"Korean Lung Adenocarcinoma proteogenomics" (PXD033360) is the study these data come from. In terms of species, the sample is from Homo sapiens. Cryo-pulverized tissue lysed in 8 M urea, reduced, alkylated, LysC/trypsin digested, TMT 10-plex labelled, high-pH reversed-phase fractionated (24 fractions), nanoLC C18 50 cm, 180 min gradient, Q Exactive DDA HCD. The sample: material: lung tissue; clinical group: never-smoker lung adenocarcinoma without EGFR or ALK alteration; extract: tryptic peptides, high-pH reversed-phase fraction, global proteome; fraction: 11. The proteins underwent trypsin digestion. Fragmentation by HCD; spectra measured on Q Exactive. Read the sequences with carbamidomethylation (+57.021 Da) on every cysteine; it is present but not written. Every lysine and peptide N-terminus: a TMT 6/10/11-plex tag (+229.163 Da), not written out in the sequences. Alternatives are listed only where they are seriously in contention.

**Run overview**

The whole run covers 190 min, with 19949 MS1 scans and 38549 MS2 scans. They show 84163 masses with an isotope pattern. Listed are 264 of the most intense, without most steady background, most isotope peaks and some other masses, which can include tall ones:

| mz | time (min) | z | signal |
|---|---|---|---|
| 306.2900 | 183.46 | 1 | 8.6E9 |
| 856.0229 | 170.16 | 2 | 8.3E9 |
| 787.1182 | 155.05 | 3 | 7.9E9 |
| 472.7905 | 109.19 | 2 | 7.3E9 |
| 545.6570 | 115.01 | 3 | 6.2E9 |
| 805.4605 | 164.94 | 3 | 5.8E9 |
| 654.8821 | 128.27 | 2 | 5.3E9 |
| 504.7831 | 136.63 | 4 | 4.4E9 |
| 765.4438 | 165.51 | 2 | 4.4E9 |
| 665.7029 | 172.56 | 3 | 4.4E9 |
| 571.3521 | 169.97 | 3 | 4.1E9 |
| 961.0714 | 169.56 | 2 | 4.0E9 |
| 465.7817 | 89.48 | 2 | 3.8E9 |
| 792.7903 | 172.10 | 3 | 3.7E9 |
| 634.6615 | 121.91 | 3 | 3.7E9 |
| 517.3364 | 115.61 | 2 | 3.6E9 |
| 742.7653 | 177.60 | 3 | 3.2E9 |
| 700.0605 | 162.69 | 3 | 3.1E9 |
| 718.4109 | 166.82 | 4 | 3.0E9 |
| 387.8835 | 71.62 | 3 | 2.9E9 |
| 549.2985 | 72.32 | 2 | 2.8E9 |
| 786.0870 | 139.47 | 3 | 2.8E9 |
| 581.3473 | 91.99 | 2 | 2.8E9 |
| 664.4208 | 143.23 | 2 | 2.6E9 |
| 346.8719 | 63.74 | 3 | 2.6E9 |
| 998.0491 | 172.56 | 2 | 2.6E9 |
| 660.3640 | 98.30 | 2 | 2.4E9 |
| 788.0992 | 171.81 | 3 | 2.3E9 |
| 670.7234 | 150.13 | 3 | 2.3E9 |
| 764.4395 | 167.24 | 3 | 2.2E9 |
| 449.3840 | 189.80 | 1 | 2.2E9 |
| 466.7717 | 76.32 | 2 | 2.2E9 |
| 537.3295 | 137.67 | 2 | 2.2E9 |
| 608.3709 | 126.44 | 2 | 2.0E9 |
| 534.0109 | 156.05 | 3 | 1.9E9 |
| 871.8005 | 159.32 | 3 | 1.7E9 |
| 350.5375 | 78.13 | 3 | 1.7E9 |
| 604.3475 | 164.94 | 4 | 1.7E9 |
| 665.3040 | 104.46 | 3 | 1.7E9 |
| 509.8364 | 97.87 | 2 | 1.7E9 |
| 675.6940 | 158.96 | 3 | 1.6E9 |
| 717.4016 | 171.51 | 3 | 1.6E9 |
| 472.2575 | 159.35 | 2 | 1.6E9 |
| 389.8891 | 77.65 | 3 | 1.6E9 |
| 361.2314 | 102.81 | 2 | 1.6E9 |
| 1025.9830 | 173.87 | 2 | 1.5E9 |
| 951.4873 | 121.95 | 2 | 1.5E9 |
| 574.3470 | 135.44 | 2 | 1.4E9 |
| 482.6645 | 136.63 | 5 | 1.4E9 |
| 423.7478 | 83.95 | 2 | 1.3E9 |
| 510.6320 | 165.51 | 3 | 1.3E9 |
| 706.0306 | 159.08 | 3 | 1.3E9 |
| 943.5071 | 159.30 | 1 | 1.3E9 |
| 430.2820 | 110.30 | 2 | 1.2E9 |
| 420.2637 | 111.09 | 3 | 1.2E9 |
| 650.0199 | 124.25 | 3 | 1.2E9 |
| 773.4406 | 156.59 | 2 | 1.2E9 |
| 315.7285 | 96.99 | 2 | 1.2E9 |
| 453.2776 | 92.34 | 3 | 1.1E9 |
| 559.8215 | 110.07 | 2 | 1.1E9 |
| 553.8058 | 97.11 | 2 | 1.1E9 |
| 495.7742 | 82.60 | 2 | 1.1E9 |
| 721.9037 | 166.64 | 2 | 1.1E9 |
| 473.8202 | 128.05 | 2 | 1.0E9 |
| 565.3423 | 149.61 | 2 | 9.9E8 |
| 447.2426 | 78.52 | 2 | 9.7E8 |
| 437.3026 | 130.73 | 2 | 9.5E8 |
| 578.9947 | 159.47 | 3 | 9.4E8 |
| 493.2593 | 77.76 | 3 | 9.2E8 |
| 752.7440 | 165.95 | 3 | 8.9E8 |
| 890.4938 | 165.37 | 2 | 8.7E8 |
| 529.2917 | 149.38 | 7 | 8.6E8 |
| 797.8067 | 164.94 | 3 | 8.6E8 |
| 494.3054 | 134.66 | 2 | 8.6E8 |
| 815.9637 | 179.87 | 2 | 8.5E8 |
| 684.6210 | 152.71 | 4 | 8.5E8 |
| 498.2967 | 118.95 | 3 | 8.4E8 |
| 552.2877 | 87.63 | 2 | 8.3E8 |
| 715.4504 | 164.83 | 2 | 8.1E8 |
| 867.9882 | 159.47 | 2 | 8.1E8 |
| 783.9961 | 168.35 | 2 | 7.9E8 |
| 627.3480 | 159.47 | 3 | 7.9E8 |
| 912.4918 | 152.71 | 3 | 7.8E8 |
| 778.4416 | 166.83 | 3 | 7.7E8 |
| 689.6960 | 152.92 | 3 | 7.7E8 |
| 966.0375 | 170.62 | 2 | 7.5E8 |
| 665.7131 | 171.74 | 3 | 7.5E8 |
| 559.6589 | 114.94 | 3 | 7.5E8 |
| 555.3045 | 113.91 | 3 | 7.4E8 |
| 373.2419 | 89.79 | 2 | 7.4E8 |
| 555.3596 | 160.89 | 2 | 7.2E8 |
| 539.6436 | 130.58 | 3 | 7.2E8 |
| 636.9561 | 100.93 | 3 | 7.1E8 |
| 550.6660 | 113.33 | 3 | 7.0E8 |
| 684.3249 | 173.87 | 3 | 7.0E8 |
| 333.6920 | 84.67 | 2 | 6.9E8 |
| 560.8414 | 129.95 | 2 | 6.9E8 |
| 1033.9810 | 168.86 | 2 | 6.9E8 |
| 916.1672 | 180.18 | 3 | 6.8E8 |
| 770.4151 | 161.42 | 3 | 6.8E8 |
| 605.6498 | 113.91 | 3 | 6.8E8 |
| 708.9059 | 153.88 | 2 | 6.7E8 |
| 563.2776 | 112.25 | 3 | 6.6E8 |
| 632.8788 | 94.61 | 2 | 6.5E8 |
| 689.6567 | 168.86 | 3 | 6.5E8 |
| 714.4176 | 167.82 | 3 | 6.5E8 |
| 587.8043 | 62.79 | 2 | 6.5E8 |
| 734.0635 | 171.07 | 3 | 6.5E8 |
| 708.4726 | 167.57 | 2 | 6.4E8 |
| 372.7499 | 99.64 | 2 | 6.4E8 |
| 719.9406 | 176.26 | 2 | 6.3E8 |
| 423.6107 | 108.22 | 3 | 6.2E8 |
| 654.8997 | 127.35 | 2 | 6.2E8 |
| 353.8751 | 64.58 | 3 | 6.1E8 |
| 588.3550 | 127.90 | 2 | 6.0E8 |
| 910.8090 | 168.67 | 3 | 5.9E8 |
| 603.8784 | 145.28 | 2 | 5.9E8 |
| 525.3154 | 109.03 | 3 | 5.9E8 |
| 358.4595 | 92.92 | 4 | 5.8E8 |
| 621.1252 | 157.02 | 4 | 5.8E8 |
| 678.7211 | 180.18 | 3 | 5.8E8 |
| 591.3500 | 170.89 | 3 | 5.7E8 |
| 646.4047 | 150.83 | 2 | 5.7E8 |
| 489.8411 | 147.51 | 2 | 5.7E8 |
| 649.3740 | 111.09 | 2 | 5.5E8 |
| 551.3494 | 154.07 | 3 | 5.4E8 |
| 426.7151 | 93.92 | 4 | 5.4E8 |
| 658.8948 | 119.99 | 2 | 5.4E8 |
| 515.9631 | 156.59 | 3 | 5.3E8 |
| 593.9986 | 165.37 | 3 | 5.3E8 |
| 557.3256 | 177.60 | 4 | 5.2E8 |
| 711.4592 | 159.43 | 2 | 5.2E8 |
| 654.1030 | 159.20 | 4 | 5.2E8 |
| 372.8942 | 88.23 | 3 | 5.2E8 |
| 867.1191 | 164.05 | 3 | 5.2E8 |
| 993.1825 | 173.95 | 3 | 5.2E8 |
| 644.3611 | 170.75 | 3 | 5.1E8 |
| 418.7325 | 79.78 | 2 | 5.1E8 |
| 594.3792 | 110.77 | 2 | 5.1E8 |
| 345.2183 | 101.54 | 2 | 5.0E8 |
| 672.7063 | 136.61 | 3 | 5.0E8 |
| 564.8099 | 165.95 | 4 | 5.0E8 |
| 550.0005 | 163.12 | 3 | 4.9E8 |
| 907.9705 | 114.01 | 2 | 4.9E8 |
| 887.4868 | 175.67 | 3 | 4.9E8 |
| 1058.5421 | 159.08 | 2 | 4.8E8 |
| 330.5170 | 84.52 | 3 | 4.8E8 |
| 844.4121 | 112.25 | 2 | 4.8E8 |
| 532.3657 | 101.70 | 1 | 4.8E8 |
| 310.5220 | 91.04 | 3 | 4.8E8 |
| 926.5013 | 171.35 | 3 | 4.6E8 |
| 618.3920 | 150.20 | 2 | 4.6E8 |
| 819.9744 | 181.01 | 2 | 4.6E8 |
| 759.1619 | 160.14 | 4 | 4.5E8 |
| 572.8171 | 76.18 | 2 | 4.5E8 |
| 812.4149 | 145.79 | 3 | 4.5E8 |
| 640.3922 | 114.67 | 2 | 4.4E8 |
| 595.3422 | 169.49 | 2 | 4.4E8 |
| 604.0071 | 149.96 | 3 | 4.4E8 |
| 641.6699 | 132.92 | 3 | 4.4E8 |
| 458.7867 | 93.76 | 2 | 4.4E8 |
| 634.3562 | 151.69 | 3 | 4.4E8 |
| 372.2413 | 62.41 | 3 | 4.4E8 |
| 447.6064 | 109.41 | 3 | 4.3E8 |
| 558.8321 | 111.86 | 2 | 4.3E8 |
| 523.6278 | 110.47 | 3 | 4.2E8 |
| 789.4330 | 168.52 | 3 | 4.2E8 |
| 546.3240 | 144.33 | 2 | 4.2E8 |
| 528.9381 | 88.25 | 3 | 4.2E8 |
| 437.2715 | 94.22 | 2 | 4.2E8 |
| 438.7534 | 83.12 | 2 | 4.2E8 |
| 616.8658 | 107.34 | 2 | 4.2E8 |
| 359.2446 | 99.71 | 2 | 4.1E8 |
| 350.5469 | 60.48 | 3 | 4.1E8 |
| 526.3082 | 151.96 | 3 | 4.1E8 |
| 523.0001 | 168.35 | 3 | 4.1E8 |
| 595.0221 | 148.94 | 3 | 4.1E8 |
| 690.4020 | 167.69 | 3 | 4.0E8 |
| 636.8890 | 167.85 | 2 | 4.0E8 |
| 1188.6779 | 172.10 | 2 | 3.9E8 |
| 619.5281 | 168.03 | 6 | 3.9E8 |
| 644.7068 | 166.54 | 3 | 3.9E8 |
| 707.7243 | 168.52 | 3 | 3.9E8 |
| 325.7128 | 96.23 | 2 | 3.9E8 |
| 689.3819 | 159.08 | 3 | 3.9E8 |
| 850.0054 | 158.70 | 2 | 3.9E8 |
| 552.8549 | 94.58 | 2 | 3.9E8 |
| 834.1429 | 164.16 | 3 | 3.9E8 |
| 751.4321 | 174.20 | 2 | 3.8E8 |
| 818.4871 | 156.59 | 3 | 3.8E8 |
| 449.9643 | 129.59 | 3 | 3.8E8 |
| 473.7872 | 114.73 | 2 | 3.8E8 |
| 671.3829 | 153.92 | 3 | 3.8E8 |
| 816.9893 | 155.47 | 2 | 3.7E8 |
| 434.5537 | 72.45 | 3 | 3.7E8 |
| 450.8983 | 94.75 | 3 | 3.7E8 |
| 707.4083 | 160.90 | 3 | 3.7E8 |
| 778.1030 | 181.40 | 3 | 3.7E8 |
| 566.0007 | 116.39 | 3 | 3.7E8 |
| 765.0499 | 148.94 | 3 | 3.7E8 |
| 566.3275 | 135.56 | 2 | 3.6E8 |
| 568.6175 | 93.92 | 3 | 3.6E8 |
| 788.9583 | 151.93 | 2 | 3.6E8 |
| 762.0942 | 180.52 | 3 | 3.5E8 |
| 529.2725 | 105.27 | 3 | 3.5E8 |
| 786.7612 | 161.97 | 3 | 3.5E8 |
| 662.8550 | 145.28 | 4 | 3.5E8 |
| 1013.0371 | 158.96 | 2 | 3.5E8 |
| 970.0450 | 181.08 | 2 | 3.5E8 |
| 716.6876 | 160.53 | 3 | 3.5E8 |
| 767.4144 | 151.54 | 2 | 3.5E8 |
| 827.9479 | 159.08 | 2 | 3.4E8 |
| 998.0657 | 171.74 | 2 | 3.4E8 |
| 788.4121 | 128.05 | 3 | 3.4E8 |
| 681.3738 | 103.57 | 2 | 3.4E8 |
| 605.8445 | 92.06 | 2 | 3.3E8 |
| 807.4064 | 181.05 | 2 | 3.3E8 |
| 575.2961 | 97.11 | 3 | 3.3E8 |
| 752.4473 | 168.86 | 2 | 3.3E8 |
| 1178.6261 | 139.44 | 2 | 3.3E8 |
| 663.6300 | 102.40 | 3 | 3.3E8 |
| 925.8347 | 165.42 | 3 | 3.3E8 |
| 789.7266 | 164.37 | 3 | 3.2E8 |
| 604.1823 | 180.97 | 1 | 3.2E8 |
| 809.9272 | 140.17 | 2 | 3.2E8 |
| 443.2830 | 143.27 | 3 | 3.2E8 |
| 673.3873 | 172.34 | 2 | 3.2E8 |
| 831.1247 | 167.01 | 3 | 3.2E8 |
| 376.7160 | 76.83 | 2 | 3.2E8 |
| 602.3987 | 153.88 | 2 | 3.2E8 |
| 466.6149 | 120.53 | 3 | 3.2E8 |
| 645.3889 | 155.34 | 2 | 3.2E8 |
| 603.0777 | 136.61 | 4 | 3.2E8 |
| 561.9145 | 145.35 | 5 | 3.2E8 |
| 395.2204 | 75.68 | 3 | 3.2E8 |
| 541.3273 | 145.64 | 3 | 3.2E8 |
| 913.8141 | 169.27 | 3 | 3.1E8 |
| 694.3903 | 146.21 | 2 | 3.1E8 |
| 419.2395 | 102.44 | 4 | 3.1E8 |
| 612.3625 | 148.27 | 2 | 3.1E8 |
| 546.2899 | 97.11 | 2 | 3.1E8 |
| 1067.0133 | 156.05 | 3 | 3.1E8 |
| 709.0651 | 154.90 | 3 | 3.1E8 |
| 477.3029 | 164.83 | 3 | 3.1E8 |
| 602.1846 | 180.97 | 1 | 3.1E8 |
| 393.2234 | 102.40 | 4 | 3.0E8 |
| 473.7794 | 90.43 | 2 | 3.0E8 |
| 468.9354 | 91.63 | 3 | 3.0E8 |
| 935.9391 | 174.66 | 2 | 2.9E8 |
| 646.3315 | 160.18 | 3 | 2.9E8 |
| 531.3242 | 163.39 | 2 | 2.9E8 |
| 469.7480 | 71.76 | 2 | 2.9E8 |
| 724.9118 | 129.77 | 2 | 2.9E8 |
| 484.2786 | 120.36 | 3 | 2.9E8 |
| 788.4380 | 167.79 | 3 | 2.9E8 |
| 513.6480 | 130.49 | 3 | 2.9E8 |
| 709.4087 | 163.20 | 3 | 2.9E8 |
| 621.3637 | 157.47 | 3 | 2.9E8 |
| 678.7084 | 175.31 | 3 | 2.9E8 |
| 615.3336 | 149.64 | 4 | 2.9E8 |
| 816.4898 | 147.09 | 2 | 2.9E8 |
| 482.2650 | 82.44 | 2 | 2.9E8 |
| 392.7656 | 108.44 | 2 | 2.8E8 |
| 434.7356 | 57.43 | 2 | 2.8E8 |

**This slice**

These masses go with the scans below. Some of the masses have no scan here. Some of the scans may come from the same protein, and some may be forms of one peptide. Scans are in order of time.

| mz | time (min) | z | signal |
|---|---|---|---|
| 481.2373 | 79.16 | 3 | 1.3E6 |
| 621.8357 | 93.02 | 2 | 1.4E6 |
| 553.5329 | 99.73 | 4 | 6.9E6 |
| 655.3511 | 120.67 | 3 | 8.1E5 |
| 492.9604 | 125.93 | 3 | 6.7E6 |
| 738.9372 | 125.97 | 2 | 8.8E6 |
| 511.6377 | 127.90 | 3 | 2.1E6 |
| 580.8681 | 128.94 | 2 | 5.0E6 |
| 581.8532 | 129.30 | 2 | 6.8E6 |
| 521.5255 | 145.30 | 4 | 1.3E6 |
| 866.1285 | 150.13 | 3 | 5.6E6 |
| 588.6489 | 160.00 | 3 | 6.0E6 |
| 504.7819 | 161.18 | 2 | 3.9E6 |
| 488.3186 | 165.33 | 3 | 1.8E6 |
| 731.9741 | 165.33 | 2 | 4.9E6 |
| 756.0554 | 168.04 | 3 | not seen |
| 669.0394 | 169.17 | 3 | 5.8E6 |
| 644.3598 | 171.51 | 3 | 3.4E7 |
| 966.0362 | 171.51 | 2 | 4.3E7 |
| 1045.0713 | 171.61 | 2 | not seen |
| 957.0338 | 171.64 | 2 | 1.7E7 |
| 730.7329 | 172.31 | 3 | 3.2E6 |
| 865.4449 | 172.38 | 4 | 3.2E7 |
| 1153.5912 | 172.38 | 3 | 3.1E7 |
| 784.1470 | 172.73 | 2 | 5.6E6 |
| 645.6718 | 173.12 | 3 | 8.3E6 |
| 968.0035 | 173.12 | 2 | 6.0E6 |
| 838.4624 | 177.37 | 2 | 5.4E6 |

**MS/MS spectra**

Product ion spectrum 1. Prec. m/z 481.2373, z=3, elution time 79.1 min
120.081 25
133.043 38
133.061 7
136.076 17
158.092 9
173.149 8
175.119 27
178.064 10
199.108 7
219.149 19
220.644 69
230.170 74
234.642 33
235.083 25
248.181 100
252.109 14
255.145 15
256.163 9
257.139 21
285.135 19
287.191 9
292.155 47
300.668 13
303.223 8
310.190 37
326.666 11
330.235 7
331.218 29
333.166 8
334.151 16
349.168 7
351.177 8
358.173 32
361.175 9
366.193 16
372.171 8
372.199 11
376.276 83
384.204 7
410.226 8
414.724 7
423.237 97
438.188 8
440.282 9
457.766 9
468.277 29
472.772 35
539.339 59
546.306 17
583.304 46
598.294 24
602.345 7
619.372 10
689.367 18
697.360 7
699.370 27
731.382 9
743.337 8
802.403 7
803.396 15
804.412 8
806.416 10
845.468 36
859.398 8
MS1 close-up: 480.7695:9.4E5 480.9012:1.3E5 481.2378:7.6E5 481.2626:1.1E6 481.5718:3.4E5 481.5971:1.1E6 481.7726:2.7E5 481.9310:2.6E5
Peak assignments:
376.28,y1 +K
539.34,y2 +Y
699.37,y3 +C
859.40,y4 +C
331.22,b1 +T
468.28,b2 +H
234.64,b2^2+
583.30,b3 +D
292.16,b3^2+
743.34,b4 +C
372.17,b4^2+
303.22,a1
440.28,a2
133.04,imm(C(cam))
136.08,imm(Y)
230.17,tag ion
Putative peptide: THDCCYK [99%]

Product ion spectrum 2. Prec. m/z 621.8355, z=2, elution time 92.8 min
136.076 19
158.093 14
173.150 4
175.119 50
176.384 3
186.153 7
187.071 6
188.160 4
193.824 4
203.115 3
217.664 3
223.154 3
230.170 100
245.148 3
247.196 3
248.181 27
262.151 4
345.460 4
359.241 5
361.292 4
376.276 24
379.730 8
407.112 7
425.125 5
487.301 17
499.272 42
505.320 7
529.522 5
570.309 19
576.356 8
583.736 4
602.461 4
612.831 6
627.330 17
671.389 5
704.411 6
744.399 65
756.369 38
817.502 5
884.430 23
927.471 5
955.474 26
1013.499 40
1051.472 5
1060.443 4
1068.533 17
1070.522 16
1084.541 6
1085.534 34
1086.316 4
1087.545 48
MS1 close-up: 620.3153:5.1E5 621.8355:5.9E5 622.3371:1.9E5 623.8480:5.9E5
Peak assignments:
175.12,y1 +R
359.24,y3 +AI
487.30,y4 +Q
744.40,y7 +AGE
499.27,b3 +PGD
570.31,b4 +A
627.33,b5 +G
756.37,b6 +E
884.43,b7 +Q
955.47,b8 +A
158.09,y1-NH3
927.47,a8
612.83,precursor-H2O^2+
187.07,int(DA)
230.17,tag ion
Putative peptide: PGDAGEQAIR [99%]

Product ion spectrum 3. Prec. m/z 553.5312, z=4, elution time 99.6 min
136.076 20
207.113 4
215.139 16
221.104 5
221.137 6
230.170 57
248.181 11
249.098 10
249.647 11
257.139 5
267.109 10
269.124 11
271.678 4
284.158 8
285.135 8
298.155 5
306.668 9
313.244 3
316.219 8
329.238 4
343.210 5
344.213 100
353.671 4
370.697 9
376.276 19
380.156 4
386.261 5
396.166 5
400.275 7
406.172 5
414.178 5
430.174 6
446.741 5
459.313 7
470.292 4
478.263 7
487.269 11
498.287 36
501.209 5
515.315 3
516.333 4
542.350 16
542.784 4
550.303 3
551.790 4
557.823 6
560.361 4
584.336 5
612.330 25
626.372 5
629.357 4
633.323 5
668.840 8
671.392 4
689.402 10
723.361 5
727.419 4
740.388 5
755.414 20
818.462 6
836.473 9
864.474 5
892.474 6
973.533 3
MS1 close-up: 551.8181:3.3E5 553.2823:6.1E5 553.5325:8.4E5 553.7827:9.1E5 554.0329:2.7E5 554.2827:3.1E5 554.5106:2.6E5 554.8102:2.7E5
Peak assignments:
376.28,y1 +K
344.21,b1 +N
498.29,b3 +PG
612.33,b4 +N
740.39,b5 +Q
459.31,y2-CH4SO
560.36,y3-CH4SO
689.40,y4-CH4SO
836.47,y5-CH4SO
973.53,y6-CH4SO
723.36,b5-NH3
316.22,a1
470.29,a3
584.34,a4
269.12,int(PGN)
396.17,int(EHF-H2O)
414.18,int(EHF)
430.17,int(YEH)
501.21,int(AYEH)
136.08,imm(Y)
230.17,tag ion
Putative peptide: NPGNQAAYEHFETM(ox)K [90%]

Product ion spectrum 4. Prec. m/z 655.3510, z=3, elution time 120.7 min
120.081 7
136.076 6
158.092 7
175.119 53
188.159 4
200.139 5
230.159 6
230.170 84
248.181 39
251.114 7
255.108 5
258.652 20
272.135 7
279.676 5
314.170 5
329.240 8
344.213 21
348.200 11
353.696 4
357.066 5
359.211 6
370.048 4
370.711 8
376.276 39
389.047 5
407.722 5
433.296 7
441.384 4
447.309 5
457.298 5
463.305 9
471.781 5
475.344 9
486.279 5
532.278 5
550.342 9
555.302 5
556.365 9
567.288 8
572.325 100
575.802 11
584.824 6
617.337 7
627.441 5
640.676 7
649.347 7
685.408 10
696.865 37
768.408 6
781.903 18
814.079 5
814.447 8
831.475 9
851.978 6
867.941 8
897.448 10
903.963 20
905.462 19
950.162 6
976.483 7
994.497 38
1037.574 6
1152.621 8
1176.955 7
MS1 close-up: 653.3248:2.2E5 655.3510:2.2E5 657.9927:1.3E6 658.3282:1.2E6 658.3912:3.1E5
Peak assignments: -
Putative peptide: unknown

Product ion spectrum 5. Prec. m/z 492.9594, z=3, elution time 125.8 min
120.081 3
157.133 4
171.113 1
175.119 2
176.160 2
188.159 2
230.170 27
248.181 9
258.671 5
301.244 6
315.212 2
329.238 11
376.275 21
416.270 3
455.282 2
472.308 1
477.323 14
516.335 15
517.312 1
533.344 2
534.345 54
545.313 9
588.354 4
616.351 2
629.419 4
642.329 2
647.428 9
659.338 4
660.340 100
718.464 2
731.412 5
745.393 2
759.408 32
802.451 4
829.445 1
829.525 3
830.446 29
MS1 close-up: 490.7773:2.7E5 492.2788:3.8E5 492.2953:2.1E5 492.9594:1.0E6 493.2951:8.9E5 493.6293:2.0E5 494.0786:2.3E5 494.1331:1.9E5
Peak assignments:
376.28,y1 +K
477.32,y2 +T
534.35,y3 +G
647.43,y4 +I
718.46,y5 +A
329.24,b1 +V
416.27,b2 +S
545.31,b3 +E
660.34,b4 +D
759.41,b5 +V
830.45,b6 +A
516.34,y3-H2O
258.67,y3-H2O^2+
629.42,y4-H2O
315.21,y4-H2O^2+
642.33,b4-H2O
301.24,a1
731.41,a5
802.45,a6
171.11,int(VA)
230.17,tag ion
Putative peptide: VSEDVAIGTK [99%]

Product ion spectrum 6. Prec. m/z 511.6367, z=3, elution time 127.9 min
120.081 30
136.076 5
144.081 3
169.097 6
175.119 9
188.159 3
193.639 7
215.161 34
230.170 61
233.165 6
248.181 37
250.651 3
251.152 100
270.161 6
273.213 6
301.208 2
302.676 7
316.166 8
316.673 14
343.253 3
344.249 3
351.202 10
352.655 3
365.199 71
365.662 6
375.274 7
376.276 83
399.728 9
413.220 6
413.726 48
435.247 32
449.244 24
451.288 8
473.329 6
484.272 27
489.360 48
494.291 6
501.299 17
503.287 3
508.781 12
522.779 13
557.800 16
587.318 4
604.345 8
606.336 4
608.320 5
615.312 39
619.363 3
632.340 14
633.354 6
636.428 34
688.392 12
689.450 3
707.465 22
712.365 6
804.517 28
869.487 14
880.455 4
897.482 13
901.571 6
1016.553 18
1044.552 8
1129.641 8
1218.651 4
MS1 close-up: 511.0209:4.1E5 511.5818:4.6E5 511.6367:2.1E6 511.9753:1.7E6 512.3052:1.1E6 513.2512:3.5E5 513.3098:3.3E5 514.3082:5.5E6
Peak assignments:
376.28,y1 +K
489.36,y2 +I
636.43,y3 +F
707.47,y4 +A
804.52,y5 +P
901.57,y6 +P
451.29,y6^2+
193.64,b1^2+ +R
501.30,b2 +D
251.15,b2^2+
632.34,b3 +M
316.67,b3^2+
365.20,b4^2+ +P
413.73,b5^2+ +P
897.48,b6 +A
449.24,b6^2+
1044.55,b7 +F
522.78,b7^2+
484.27,b2-NH3
615.31,b3-NH3
712.37,b4-NH3
880.46,b6-NH3
604.35,a3
869.49,a6
1016.55,a7
169.10,int(PA)
316.17,int(PAF)
413.22,int(PPAF)
120.08,imm(F)
230.17,tag ion
Putative peptide: RDMPPAFIK [99%]

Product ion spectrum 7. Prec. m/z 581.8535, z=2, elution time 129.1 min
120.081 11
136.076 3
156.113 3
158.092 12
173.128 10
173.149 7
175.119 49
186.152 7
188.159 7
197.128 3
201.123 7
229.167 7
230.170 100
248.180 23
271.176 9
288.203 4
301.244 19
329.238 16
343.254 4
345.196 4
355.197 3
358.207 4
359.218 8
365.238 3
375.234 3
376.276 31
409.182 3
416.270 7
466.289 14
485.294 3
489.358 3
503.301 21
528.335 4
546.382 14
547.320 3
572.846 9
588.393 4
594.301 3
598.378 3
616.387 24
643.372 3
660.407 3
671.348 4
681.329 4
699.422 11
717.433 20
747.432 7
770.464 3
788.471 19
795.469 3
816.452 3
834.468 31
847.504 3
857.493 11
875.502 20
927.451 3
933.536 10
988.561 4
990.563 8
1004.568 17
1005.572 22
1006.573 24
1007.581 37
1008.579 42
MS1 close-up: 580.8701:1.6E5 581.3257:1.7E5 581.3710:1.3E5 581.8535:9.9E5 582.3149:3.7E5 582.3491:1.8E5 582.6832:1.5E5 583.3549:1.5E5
Peak assignments:
175.12,y1 +R
288.20,y2 +L
375.23,y3 +S
547.32,y5 +TA
660.41,y6 +I
747.43,y7 +S
834.47,y8 +S
329.24,b1 +V
416.27,b2 +S
503.30,b3 +S
616.39,b4 +I
717.43,b5 +T
788.47,b6 +A
875.50,b7 +S
158.09,y1-NH3
271.18,y2-NH3
358.21,y3-NH3
643.37,y6-NH3
816.45,y8-H2O
485.29,b3-H2O
598.38,b4-H2O
699.42,b5-H2O
770.46,b6-H2O
857.49,b7-H2O
301.24,a1
588.39,a4
847.50,a7
572.85,precursor-H2O^2+
173.13,int(SI-CO)
201.12,int(SI)
230.17,tag ion
Putative peptide: VSSITASLR [99%]

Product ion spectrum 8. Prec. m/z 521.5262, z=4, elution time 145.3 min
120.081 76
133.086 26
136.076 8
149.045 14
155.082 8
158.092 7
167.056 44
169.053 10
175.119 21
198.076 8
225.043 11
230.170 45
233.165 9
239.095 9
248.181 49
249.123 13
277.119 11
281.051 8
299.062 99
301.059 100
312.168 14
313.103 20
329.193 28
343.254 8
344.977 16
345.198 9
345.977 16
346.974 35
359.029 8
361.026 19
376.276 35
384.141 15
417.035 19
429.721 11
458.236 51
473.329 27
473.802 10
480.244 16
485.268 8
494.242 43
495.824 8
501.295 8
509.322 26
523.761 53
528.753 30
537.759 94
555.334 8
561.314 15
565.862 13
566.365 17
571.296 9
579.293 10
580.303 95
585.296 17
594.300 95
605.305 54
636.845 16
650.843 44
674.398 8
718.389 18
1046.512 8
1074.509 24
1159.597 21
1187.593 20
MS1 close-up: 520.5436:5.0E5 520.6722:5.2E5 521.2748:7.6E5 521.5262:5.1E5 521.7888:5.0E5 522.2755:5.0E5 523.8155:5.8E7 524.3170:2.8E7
Peak assignments:
175.12,y1 +R
345.20,b1 +D
501.30,b2 +R
429.72,b5^2+ +PME
494.24,b6^2+ +E
1074.51,b7 +S
537.76,b7^2+
1187.59,b8 +L
594.30,b8^2+
650.84,b9^2+ +L
158.09,y1-NH3
329.19,y3-CH4SO
458.24,y4-CH4SO
605.31,y5-CH4SO
718.39,y6-CH4SO
528.75,b7-H2O^2+
585.30,b8-H2O^2+
1046.51,a7
1159.60,a8
120.08,imm(F)
230.17,tag ion
Putative peptide: DRPMEESLLLFEAM(ox)R selected as M+1 [90%]

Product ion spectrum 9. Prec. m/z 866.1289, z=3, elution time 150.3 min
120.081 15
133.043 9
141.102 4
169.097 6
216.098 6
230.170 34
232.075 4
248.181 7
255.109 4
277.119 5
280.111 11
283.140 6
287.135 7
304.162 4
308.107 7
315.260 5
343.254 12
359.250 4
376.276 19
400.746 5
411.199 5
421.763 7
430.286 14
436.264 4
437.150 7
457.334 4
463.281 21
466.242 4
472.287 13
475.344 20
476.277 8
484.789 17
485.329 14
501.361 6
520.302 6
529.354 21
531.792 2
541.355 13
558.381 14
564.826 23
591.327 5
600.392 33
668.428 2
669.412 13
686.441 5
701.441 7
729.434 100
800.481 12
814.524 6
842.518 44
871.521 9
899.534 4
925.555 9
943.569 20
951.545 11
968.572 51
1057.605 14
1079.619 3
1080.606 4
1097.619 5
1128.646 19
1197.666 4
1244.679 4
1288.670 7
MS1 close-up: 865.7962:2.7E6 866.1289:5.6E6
Peak assignments:
376.28,y1 +K
475.34,y2 +V
343.25,b1 +L
430.29,b2 +S
529.35,b3 +V
600.39,b4 +A
729.43,b5 +E
842.52,b6 +I
943.57,b7 +T
1057.61,b8 +N
1128.65,b9 +A
1288.67,b10 +C
359.25,y1-NH3
457.33,y2-H2O
558.38,y3-CH4SO
686.44,y4-CH4SO
800.48,y5-CH4SO
871.52,y6-CH4SO
968.57,y7-CH4SO
1097.62,y8-CH4SO
1244.68,y9-CH4SO
925.56,b7-H2O
315.26,a1
501.36,a3
701.44,a5
814.52,a6
141.10,int(PA-CO)
169.10,int(PA)
216.10,int(TN)
232.08,int(AC)
277.12,int(FE)
280.11,int(CF-CO)
283.14,int(PAN)
287.14,int(TNA)
308.11,int(CF)
411.20,int(PANQ)
437.15,int(CFE)
120.08,imm(F)
133.04,imm(C(cam))
230.17,tag ion
Putative peptide: LSVAEITNACFEPANQM(ox)VK [80%] or LSVAEITNACFEP(ox)ANQMVK [5%]

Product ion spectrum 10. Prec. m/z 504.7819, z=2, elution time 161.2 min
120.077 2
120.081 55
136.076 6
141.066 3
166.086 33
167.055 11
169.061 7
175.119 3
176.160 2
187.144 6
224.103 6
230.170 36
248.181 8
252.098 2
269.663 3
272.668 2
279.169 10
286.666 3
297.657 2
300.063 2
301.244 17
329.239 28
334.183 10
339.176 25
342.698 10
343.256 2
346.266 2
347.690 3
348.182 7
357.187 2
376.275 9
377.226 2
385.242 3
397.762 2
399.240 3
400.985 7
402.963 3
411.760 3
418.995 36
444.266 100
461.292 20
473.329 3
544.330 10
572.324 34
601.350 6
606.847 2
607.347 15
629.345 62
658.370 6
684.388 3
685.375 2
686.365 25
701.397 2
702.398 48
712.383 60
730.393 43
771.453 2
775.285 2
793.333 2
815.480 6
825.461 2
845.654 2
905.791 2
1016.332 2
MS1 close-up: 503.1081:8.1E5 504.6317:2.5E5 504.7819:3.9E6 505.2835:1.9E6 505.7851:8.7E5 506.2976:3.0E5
Peak assignments:
166.09,y1 +F
279.17,y2 +L
329.24,b1 +V
444.27,b2 +D
572.32,b3 +Q
629.35,b4 +G
730.39,b5 +T
712.38,b5-H2O
825.46,b6-H2O
301.24,a1
544.33,a3
601.35,a4
702.40,a5
120.08,imm(F)
230.17,tag ion
Putative peptide: VDQGTLF [98%]

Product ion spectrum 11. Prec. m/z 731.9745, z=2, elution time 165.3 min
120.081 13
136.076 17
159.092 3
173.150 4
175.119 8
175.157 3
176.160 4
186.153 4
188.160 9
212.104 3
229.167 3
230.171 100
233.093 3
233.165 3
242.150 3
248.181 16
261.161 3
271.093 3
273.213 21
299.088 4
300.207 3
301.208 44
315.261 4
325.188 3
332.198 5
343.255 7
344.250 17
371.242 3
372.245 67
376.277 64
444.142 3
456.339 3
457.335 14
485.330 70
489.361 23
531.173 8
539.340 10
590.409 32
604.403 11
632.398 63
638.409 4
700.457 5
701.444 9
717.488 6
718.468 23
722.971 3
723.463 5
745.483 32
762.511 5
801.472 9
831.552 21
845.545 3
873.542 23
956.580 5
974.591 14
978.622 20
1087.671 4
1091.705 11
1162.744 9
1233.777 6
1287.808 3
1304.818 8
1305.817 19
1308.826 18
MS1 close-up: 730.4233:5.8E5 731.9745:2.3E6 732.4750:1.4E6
Peak assignments:
376.28,y1 +K
489.36,y2 +L
590.41,y3 +T
718.47,y4 +Q
831.55,y5 +L
978.62,y6 +F
1091.71,y7 +L
1162.74,y8 +A
301.21,b1 +A
372.25,b2 +A
485.33,b3 +L
632.40,b4 +F
745.48,b5 +L
873.54,b6 +Q
974.59,b7 +T
1087.67,b8 +L
700.46,y4-H2O
701.44,y4-NH3
956.58,b7-H2O
273.21,a1
344.25,a2
457.34,a3
604.40,a4
717.49,a5
845.55,a6
722.97,precursor-H2O^2+
723.46,precursor-NH3^2+
233.17,int(LF-CO)
242.15,int(LQ)
261.16,int(LF)
332.20,int(ALF)
120.08,imm(F)
230.17,tag ion
Putative peptide: AALFLQTLK [99%]

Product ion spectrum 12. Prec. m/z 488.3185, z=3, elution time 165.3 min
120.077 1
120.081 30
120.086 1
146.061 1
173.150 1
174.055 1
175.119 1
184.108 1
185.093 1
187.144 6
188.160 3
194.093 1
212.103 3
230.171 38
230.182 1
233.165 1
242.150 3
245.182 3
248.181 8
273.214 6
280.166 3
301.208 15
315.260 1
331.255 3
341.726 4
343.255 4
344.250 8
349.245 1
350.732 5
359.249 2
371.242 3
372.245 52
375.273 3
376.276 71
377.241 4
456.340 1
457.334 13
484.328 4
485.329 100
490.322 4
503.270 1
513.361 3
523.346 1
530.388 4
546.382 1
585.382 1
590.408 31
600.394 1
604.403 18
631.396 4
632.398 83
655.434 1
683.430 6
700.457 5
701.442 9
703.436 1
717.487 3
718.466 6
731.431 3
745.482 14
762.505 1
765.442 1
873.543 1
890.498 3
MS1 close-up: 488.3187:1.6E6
The same neutral mass as scan 11, in a different charge state and at about the same time. Recurring here: that scan's b2, b3, b4, b5, b6, y1, y3 and y4.
Peak assignments:
376.28,y1 +K
245.18,y2^2+ +L
590.41,y3 +T
718.47,y4 +Q
301.21,b1 +A
372.25,b2 +A
485.33,b3 +L
632.40,b4 +F
745.48,b5 +L
873.54,b6 +Q
359.25,y1-NH3
700.46,y4-H2O
701.44,y4-NH3
350.73,y4-H2O^2+
273.21,a1
344.25,a2
457.33,a3
604.40,a4
717.49,a5
242.15,int(LQ)
120.08,imm(F)
230.17,tag ion
Putative peptide: AALFLQTLK [99%]

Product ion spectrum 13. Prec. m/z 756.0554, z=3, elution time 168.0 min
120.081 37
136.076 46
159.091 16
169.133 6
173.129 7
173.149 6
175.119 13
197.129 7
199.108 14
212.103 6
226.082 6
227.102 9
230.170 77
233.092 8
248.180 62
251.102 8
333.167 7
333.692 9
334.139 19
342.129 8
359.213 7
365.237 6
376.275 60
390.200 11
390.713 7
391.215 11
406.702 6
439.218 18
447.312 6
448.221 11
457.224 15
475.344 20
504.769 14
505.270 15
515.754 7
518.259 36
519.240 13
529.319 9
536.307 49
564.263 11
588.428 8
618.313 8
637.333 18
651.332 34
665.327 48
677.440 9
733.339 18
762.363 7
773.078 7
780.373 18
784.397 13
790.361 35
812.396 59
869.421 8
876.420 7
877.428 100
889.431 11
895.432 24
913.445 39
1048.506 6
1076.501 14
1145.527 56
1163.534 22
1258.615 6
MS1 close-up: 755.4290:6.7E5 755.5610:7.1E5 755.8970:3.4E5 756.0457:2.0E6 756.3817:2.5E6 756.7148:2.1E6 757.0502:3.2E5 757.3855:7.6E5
Peak assignments:
376.28,y1 +K
536.31,y2 +C
651.33,y3 +D
780.37,y4 +E
877.43,y5 +P
439.22,y5^2+
390.20,b1 +C
518.26,b2 +Q
665.33,b3 +F
812.40,b4 +F
913.45,b5 +T
1076.50,b6 +Y
1163.53,b7 +S
762.36,y4-H2O
895.43,b5-H2O
1145.53,b7-H2O
1258.62,b8-H2O
637.33,a3
784.40,a4
1048.51,a6
199.11,int(PE-CO)
227.10,int(PE)
233.09,int(YS-H2O)
251.10,int(YS)
342.13,int(PED)
120.08,imm(F)
136.08,imm(Y)
230.17,tag ion
Putative peptide: CQFFTYSLLPEDCK [90%]

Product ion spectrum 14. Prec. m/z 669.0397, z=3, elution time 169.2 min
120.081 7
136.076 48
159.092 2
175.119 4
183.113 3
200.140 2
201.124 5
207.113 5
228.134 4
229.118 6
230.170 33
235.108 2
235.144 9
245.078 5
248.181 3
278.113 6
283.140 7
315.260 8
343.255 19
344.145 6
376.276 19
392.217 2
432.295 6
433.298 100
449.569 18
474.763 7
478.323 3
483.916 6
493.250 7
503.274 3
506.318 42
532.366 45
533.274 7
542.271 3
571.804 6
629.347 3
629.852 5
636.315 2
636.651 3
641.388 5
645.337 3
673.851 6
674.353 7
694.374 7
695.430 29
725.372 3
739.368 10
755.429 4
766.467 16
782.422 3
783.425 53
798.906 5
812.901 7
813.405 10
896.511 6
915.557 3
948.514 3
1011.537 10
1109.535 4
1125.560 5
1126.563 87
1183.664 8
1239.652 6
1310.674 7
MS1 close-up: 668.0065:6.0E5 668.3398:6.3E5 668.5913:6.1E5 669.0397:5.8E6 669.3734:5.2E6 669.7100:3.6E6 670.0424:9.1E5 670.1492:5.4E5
Peak assignments:
376.28,y1 +K
433.30,y2 +G
532.37,y3 +V
695.43,y4 +Y
766.47,y5 +A
343.26,b1 +L
506.32,b2 +Y
783.43,b4 +YN
896.51,b5 +L
1011.54,b6 +D
1126.56,b7 +D
1239.65,b8 +I
1310.67,b9 +A
1109.54,b7-NH3
315.26,a1
478.32,a2
641.39,a3
755.43,a4
200.14,int(NL-CO)
201.12,int(LD-CO)
207.11,int(AY-CO)
228.13,int(NL)
229.12,int(LD)
235.11,int(AY)
278.11,int(YN)
344.15,int(LDD)
136.08,imm(Y)
230.17,tag ion
Putative peptide: LYYNLDDIAYVGK [99%]

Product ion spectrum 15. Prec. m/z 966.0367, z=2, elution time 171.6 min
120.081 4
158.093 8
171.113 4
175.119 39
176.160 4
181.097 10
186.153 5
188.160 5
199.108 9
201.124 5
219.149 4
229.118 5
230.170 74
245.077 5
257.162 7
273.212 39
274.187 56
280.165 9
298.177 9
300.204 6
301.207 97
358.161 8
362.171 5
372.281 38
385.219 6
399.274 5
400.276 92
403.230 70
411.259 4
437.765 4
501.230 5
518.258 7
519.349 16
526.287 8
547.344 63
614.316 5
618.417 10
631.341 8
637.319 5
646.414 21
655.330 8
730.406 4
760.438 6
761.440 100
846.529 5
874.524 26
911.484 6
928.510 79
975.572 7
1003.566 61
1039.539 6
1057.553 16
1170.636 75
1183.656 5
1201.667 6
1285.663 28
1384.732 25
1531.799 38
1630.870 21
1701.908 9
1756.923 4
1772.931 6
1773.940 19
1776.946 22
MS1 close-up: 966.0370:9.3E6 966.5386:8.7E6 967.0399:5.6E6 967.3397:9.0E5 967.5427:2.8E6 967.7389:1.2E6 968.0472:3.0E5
Peak assignments:
175.12,y1 +R
274.19,y2 +V
403.23,y3 +E
518.26,y4 +D
631.34,y5 +I
730.41,y6 +V
928.51,y8 +PT
1057.55,y9 +E
1170.64,y10 +L
1285.66,y11 +D
1384.73,y12 +V
1531.80,y13 +F
1630.87,y14 +V
301.21,b1 +A
400.28,b2 +V
547.34,b3 +F
646.41,b4 +V
761.44,b5 +D
874.52,b6 +L
1003.57,b7 +E
1201.67,b9 +PT
158.09,y1-NH3
257.16,y2-NH3
385.22,y3-H2O
501.23,y4-NH3
614.32,y5-NH3
911.48,y8-NH3
1039.54,y9-H2O
1183.66,b9-H2O
273.21,a1
372.28,a2
519.35,a3
618.42,a4
846.53,a6
975.57,a7
171.11,int(PT-CO)
181.10,int(PT-H2O)
199.11,int(PT)
201.12,int(TV)
229.12,int(DL)
245.08,int(DE)
280.17,int(PTV-H2O)
298.18,int(PTV)
358.16,int(DLE)
362.17,int(FVD)
411.26,int(PTVI)
526.29,int(PTVID)
655.33,int(PTVIDE)
120.08,imm(F)
230.17,tag ion
Putative peptide: AVFVDLEPTVIDEVR [99%]

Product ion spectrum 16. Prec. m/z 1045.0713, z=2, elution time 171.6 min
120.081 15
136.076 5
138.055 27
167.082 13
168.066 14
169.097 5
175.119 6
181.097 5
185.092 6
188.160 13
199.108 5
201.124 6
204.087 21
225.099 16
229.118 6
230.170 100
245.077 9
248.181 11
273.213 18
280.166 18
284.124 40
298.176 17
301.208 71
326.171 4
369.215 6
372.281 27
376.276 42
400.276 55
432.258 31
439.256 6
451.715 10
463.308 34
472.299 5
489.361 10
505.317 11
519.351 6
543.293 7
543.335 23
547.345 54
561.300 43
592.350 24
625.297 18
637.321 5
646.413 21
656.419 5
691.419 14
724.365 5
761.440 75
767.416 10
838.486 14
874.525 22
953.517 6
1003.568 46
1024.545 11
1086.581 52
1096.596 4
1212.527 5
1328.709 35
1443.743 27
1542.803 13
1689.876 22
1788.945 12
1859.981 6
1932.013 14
Against scan 15, this peptide measures about 158.07 Da heavier. The peaks in common include scan 15's b1, b2, b3, b4, b5, b6 and b7. Shifted by that mass: that scan's y2 to 432.26 (y4 here), y3 to 561.30 (y5 here), y8 to 1086.58 (y10 here), y10 to 1328.71 (y12 here), y11 to 1443.74 (y13 here).
Peak assignments:
432.26,y4
561.30,y5 +E
1086.58,y10
1328.71,y12 +LE
1443.74,y13 +D
1542.80,y14 +V
1689.88,y15 +F
1788.95,y16 +V
301.21,b1 +A
400.28,b2 +V
547.35,b3 +F
646.41,b4 +V
761.44,b5 +D
874.53,b6 +L
1003.57,b7 +E
543.29,y5-H2O
273.21,a1
372.28,a2
519.35,a3
181.10,int(PT-H2O)
199.11,int(PT)
201.12,int(TV)
229.12,int(DL)
245.08,int(DE)
280.17,int(PTV-H2O)
298.18,int(PTV)
120.08,imm(F)
230.17,tag ion
Putative peptide: AVFVDLEPTVIDEVRTG [99%]

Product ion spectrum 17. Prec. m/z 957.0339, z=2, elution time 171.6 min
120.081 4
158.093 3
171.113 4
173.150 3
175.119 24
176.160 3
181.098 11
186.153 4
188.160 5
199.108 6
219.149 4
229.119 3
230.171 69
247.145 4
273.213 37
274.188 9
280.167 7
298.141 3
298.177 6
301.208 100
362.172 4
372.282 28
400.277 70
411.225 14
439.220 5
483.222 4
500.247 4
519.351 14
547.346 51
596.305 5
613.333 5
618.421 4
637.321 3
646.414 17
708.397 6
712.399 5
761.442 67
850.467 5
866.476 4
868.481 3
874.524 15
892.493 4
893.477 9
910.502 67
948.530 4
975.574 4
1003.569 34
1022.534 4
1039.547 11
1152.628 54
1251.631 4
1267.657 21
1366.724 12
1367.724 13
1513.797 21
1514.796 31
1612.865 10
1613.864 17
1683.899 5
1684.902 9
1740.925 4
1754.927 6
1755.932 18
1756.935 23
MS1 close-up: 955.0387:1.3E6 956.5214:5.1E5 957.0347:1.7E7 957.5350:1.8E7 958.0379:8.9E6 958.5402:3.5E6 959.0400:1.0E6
Relative to scan 15, this peptide measures about 18.01 Da lighter. The peaks in common include scan 15's b2, b3, b4, b5, b6, b7, y1 and y2. Shifted by that mass: that scan's y4 to 500.25, y5 to 613.33, y6 to 712.40, y8 to 910.50, y9 to 1039.55.
Peak assignments:
175.12,y1 +R
274.19,y2 +V
500.25,y4 +D(-h2o)E
613.33,y5 +I
712.40,y6 +V
910.50,y8 +PT
1039.55,y9 +E
1152.63,y10 +L
1267.66,y11 +D
1366.72,y12 +V
1513.80,y13 +F
1612.87,y14 +V
301.21,b1 +A
400.28,b2 +V
547.35,b3 +F
646.41,b4 +V
761.44,b5 +D
874.52,b6 +L
1003.57,b7 +E
158.09,y1-NH3
483.22,y4-NH3
596.31,y5-NH3
892.49,y8-H2O
893.48,y8-NH3
273.21,a1
372.28,a2
519.35,a3
618.42,a4
975.57,a7
948.53,precursor-NH3^2+
171.11,int(PT-CO)
181.10,int(PT-H2O)
199.11,int(PT)
219.15,int(VF-CO)
229.12,int(DL)
247.15,int(VF)
280.17,int(PTV-H2O)
298.18,int(PTV)
362.17,int(FVD)
411.23,int(TVID(-h2o))
439.22,int(VID(-h2o)E)
637.32,int(PTVID(-h2o)E)
120.08,imm(F)
230.17,tag ion
1367.72,y12 iso1
1514.80,y13 iso1
1613.86,y14 iso1
Putative peptide: AVFVDLEPTVID(-h2o)EVR [55%] or AVFVDLEPTVIDE(-h2o)VR [35%]

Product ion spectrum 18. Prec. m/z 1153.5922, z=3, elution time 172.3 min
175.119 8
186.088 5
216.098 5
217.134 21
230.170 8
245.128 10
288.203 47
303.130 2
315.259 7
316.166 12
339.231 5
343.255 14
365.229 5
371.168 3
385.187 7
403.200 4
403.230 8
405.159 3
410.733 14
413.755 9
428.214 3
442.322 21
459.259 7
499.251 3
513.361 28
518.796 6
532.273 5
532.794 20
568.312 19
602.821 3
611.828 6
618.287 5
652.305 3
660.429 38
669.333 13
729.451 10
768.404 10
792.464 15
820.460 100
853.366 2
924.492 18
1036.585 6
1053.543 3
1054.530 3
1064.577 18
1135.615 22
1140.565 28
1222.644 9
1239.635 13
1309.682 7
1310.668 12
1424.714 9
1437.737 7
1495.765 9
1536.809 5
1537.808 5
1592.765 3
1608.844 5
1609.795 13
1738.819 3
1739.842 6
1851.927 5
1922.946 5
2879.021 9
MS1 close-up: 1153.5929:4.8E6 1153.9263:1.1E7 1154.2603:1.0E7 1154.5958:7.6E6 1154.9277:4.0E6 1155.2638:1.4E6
Peak assignments:
175.12,y1 +R
288.20,y2 +L
403.23,y3 +D
532.27,y4 +E
669.33,y5 +H
768.40,y6 +V
924.49,y8 +GV
1140.57,y10 +SE
1239.64,y11 +V
1310.67,y12 +A
1424.71,y13 +N
1495.77,y14 +A
1609.80,y15 +N
1851.93,y17 +LE
1922.95,y18 +A
343.26,b1 +L
442.32,b2 +V
513.36,b3 +A
660.43,b4 +F
820.46,b5 +C
1064.58,b7 +PF
1135.62,b8 +A
1222.64,b9 +S
1309.68,b10 +S
1437.74,b11 +Q
1536.81,b12 +V
652.31,y5-NH3
1592.77,y15-NH3
315.26,a1
792.46,a5
1036.59,a7
186.09,int(NA)
216.10,int(SQ)
217.13,int(PF-CO)
245.13,int(PF)
303.13,int(SSQ)
316.17,int(PFA)
371.17,int(NANA)
403.20,int(PFAS)
405.16,int(FCP)
428.21,int(ALEN)
618.29,int(PFASSQ)
230.17,tag ion
1537.81,b12 iso1
Putative peptide: LVAFCPFASSQVALENANAVSEGVVHEDLR [99%]

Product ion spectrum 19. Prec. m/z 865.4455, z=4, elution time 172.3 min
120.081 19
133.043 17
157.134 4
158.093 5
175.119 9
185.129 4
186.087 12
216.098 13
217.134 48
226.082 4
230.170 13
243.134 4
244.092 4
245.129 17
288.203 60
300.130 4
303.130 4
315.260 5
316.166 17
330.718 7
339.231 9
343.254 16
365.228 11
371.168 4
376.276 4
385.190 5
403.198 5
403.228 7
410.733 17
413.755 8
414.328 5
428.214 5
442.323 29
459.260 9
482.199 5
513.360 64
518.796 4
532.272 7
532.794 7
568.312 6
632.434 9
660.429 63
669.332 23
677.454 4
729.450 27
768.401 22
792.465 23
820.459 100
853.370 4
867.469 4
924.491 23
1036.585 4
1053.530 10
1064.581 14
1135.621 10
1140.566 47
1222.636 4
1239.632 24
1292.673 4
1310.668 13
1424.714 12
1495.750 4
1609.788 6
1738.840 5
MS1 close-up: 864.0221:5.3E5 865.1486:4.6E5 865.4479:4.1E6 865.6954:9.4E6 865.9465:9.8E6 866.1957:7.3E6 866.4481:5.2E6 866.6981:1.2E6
Same neutral mass as scan 18, in a different charge state and at about the same time. Recurring here: that scan's y6, y8, y10, y11, y12, y13, y14 and y15.
Peak assignments:
175.12,y1 +R
288.20,y2 +L
403.23,y3 +D
532.27,y4 +E
669.33,y5 +H
768.40,y6 +V
867.47,y7 +V
924.49,y8 +G
1053.53,y9 +E
1140.57,y10 +S
1239.63,y11 +V
1310.67,y12 +A
1424.71,y13 +N
1495.75,y14 +A
1609.79,y15 +N
1738.84,y16 +E
343.25,b1 +L
442.32,b2 +V
513.36,b3 +A
660.43,b4 +F
820.46,b5 +C
1064.58,b7 +PF
1135.62,b8 +A
158.09,y1-NH3
315.26,a1
414.33,a2
632.43,a4
792.47,a5
1036.59,a7
157.13,int(AL-CO)
185.13,int(AL)
186.09,int(NA)
216.10,int(SQ)
217.13,int(PF-CO)
226.08,int(EN-H2O)
243.13,int(LE)
244.09,int(EN)
245.13,int(PF)
300.13,int(NAN)
303.13,int(SSQ)
316.17,int(PFA)
371.17,int(NANA)
403.20,int(PFAS)
428.21,int(ALEN)
120.08,imm(F)
133.04,imm(C(cam))
230.17,tag ion
Putative peptide: LVAFCPFASSQVALENANAVSEGVVHEDLR [99%]

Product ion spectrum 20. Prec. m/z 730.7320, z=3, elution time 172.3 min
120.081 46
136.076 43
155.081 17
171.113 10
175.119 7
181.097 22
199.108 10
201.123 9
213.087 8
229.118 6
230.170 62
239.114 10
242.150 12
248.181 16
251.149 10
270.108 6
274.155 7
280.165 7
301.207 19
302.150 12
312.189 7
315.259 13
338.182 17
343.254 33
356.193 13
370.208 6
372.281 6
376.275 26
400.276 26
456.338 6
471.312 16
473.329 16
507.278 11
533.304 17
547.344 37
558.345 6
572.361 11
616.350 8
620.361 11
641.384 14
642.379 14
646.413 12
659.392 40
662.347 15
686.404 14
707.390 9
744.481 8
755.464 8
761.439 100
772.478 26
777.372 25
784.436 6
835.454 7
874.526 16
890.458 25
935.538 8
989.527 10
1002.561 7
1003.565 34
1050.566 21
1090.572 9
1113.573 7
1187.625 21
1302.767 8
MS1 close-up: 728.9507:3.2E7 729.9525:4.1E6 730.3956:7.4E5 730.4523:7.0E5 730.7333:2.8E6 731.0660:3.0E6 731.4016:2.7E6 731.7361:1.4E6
Against scan 16, the neutral mass is about 101.05 Da heavier. Recurring here: scan 16's b1, b2, b3, b4, b5, b6 and b7. Shifted by that mass: that scan's y4 to 533.30 (y5 here), y5 to 662.35 (y6 here), y10 to 1187.63 (y11 here).
Peak assignments:
533.30,y5
662.35,y6 +E
777.37,y7 +D
890.46,y8 +I
989.53,y9 +V
1090.57,y10 +T
1187.63,y11 +P
301.21,b1 +A
400.28,b2 +V
547.34,b3 +F
646.41,b4 +V
761.44,b5 +D
874.53,b6 +L
1003.57,b7 +E
372.28,a2
120.08,imm(F)
230.17,tag ion
Putative peptide: AVFVDLEPTVIDEVRTGT [99%]

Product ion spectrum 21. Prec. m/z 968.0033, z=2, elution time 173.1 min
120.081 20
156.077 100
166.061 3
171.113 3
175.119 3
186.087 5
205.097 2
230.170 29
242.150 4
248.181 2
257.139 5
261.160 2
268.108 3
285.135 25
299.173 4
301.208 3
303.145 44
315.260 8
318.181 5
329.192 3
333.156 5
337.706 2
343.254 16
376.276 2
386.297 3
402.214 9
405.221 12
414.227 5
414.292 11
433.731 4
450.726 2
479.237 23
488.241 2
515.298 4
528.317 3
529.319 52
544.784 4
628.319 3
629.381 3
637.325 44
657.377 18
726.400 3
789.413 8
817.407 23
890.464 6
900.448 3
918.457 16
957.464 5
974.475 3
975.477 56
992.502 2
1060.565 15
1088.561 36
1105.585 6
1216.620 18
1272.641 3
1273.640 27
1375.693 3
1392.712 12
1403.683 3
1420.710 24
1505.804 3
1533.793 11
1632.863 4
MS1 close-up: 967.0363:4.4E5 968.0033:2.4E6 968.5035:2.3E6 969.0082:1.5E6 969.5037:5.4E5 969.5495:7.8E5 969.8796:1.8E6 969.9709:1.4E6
Peak assignments:
156.08,y1 +H
303.15,y2 +F
402.21,y3 +V
515.30,y4 +L
343.25,b1 +L
414.29,b2 +A
529.32,b3 +D
657.38,b4 +Q
817.41,b5 +C
918.46,b6 +T
975.48,b7 +G
1088.56,b8 +L
1216.62,b9 +Q
1273.64,b10 +G
1420.71,b11 +F
1533.79,b12 +L
1632.86,b13 +V
285.14,y2-H2O
900.45,b6-H2O
957.46,b7-H2O
1403.68,b11-NH3
315.26,a1
386.30,a2
629.38,a4
789.41,a5
890.46,a6
1060.57,a8
1392.71,a11
1505.80,a12
171.11,int(GL)
186.09,int(QG)
205.10,int(GF)
242.15,int(LQ)
261.16,int(FL)
299.17,int(GLQ)
318.18,int(GFL)
333.16,int(QGF)
120.08,imm(F)
230.17,tag ion
Putative peptide: LADQCTGLQGFLVFH [99%]

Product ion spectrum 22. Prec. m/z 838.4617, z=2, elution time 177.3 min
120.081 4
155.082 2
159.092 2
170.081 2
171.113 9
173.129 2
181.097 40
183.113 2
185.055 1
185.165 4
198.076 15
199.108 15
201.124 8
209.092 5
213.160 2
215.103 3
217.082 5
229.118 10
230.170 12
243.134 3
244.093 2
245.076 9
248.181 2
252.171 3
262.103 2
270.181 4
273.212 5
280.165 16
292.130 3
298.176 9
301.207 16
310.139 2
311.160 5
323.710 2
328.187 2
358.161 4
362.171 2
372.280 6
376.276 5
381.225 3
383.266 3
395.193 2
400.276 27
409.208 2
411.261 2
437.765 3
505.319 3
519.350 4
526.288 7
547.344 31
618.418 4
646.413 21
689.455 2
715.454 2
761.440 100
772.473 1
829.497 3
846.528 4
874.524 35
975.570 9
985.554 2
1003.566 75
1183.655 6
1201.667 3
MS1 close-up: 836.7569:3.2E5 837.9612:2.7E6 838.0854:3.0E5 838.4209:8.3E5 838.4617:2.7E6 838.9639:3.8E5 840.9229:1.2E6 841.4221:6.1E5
Compared with scan 15, the neutral mass is about 255.15 Da lighter. Recurring here: that scan's b1, b2, b3, b4, b5, b6, b7 and b9.
Peak assignments:
301.21,b1 +A
400.28,b2 +V
547.34,b3 +F
646.41,b4 +V
761.44,b5 +D
874.52,b6 +L
1003.57,b7 +E
1201.67,b9 +PT
245.08,y2-H2O
358.16,y3-H2O
985.55,b7-H2O
1183.66,b9-H2O
273.21,a1
372.28,a2
519.35,a3
618.42,a4
846.53,a6
975.57,a7
171.11,int(PT-CO)
173.13,int(TV-CO)
181.10,int(PT-H2O)
183.11,int(TV-H2O)
185.17,int(VI-CO)
199.11,int(PT)
201.12,int(TV)
213.16,int(VI)
215.10,int(VD)
229.12,int(DL)
243.13,int(LE)
280.17,int(PTV-H2O)
298.18,int(PTV)
328.19,int(VDL)
362.17,int(FVD)
411.26,int(PTVI)
526.29,int(PTVID)
120.08,imm(F)
230.17,tag ion
Putative peptide: AVFVDLEPTVIDE [90%]

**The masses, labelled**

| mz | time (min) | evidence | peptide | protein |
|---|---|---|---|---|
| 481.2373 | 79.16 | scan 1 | THDCCYK | PLA2G2A |
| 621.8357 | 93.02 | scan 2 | PGDAGEQAIR | VCL |
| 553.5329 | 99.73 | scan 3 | NPGNQAAYEHFETM(ox)K | VCL |
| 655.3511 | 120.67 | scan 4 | no label | - |
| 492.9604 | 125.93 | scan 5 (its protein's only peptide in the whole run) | VSEDVAIGTK | CDH17 (rests on one peptide) |
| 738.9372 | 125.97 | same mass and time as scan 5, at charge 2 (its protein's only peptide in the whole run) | VSEDVAIGTK | CDH17 (rests on one peptide) |
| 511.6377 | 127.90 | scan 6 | RDMPPAFIK | VCL |
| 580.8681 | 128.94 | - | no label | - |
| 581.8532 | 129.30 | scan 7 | VSSITASLR | TUBA1A (or a close relative) |
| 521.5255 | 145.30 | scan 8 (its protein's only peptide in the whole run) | DRPMEESLLLFEAM(ox)R selected as M+1 | QARS1 (rests on one peptide) |
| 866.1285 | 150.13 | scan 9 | LSVAEITNACFEPANQM(ox)VK (site uncertain) | TUBA1A (or a close relative) |
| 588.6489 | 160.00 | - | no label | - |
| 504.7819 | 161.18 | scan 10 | VDQGTLF | SKP1 |
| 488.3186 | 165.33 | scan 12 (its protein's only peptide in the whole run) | AALFLQTLK | SFSWAP (rests on one peptide) |
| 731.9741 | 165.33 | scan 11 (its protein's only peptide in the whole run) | AALFLQTLK | SFSWAP (rests on one peptide) |
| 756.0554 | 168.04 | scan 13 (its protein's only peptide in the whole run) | CQFFTYSLLPEDCK | KLKB1 (rests on one peptide) |
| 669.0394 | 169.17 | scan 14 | LYYNLDDIAYVGK | DBT |
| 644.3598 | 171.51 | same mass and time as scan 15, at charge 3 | AVFVDLEPTVIDEVR | TUBA1A (or a close relative) |
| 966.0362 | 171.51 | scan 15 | AVFVDLEPTVIDEVR | TUBA1A (or a close relative) |
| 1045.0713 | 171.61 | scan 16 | AVFVDLEPTVIDEVRTG | TUBA1A (or a close relative) |
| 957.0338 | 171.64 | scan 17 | AVFVDLEPTVID(-h2o)EVR (site uncertain) | TUBA1A (or a close relative) |
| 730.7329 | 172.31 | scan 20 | AVFVDLEPTVIDEVRTGT | TUBA1A (or a close relative) |
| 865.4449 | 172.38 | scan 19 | LVAFCPFASSQVALENANAVSEGVVHEDLR | NOP56 |
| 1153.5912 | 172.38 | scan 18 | LVAFCPFASSQVALENANAVSEGVVHEDLR | NOP56 |
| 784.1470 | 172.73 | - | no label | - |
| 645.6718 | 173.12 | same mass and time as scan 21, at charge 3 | LADQCTGLQGFLVFH | TUBA1A (or a close relative) |
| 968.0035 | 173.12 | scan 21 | LADQCTGLQGFLVFH | TUBA1A (or a close relative) |
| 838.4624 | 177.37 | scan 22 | AVFVDLEPTVIDE | TUBA1A (or a close relative) |

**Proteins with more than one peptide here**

- Scans 2, 3 and 6: 3 peptides of Vinculin (VCL, P18206). These scans cover residues 72-80, 291-300 and 685-699 of its 1134 residues.
- Scans 7, 9, 15, 16, 17, 20, 21 and 22: 7 peptides of Tubulin alpha-1A chain (TUBA1A, Q71U36). These scans cover residues 65-82, 125-139, 235-243 and 286-304 of its 451 residues. Each could also come from a close relative.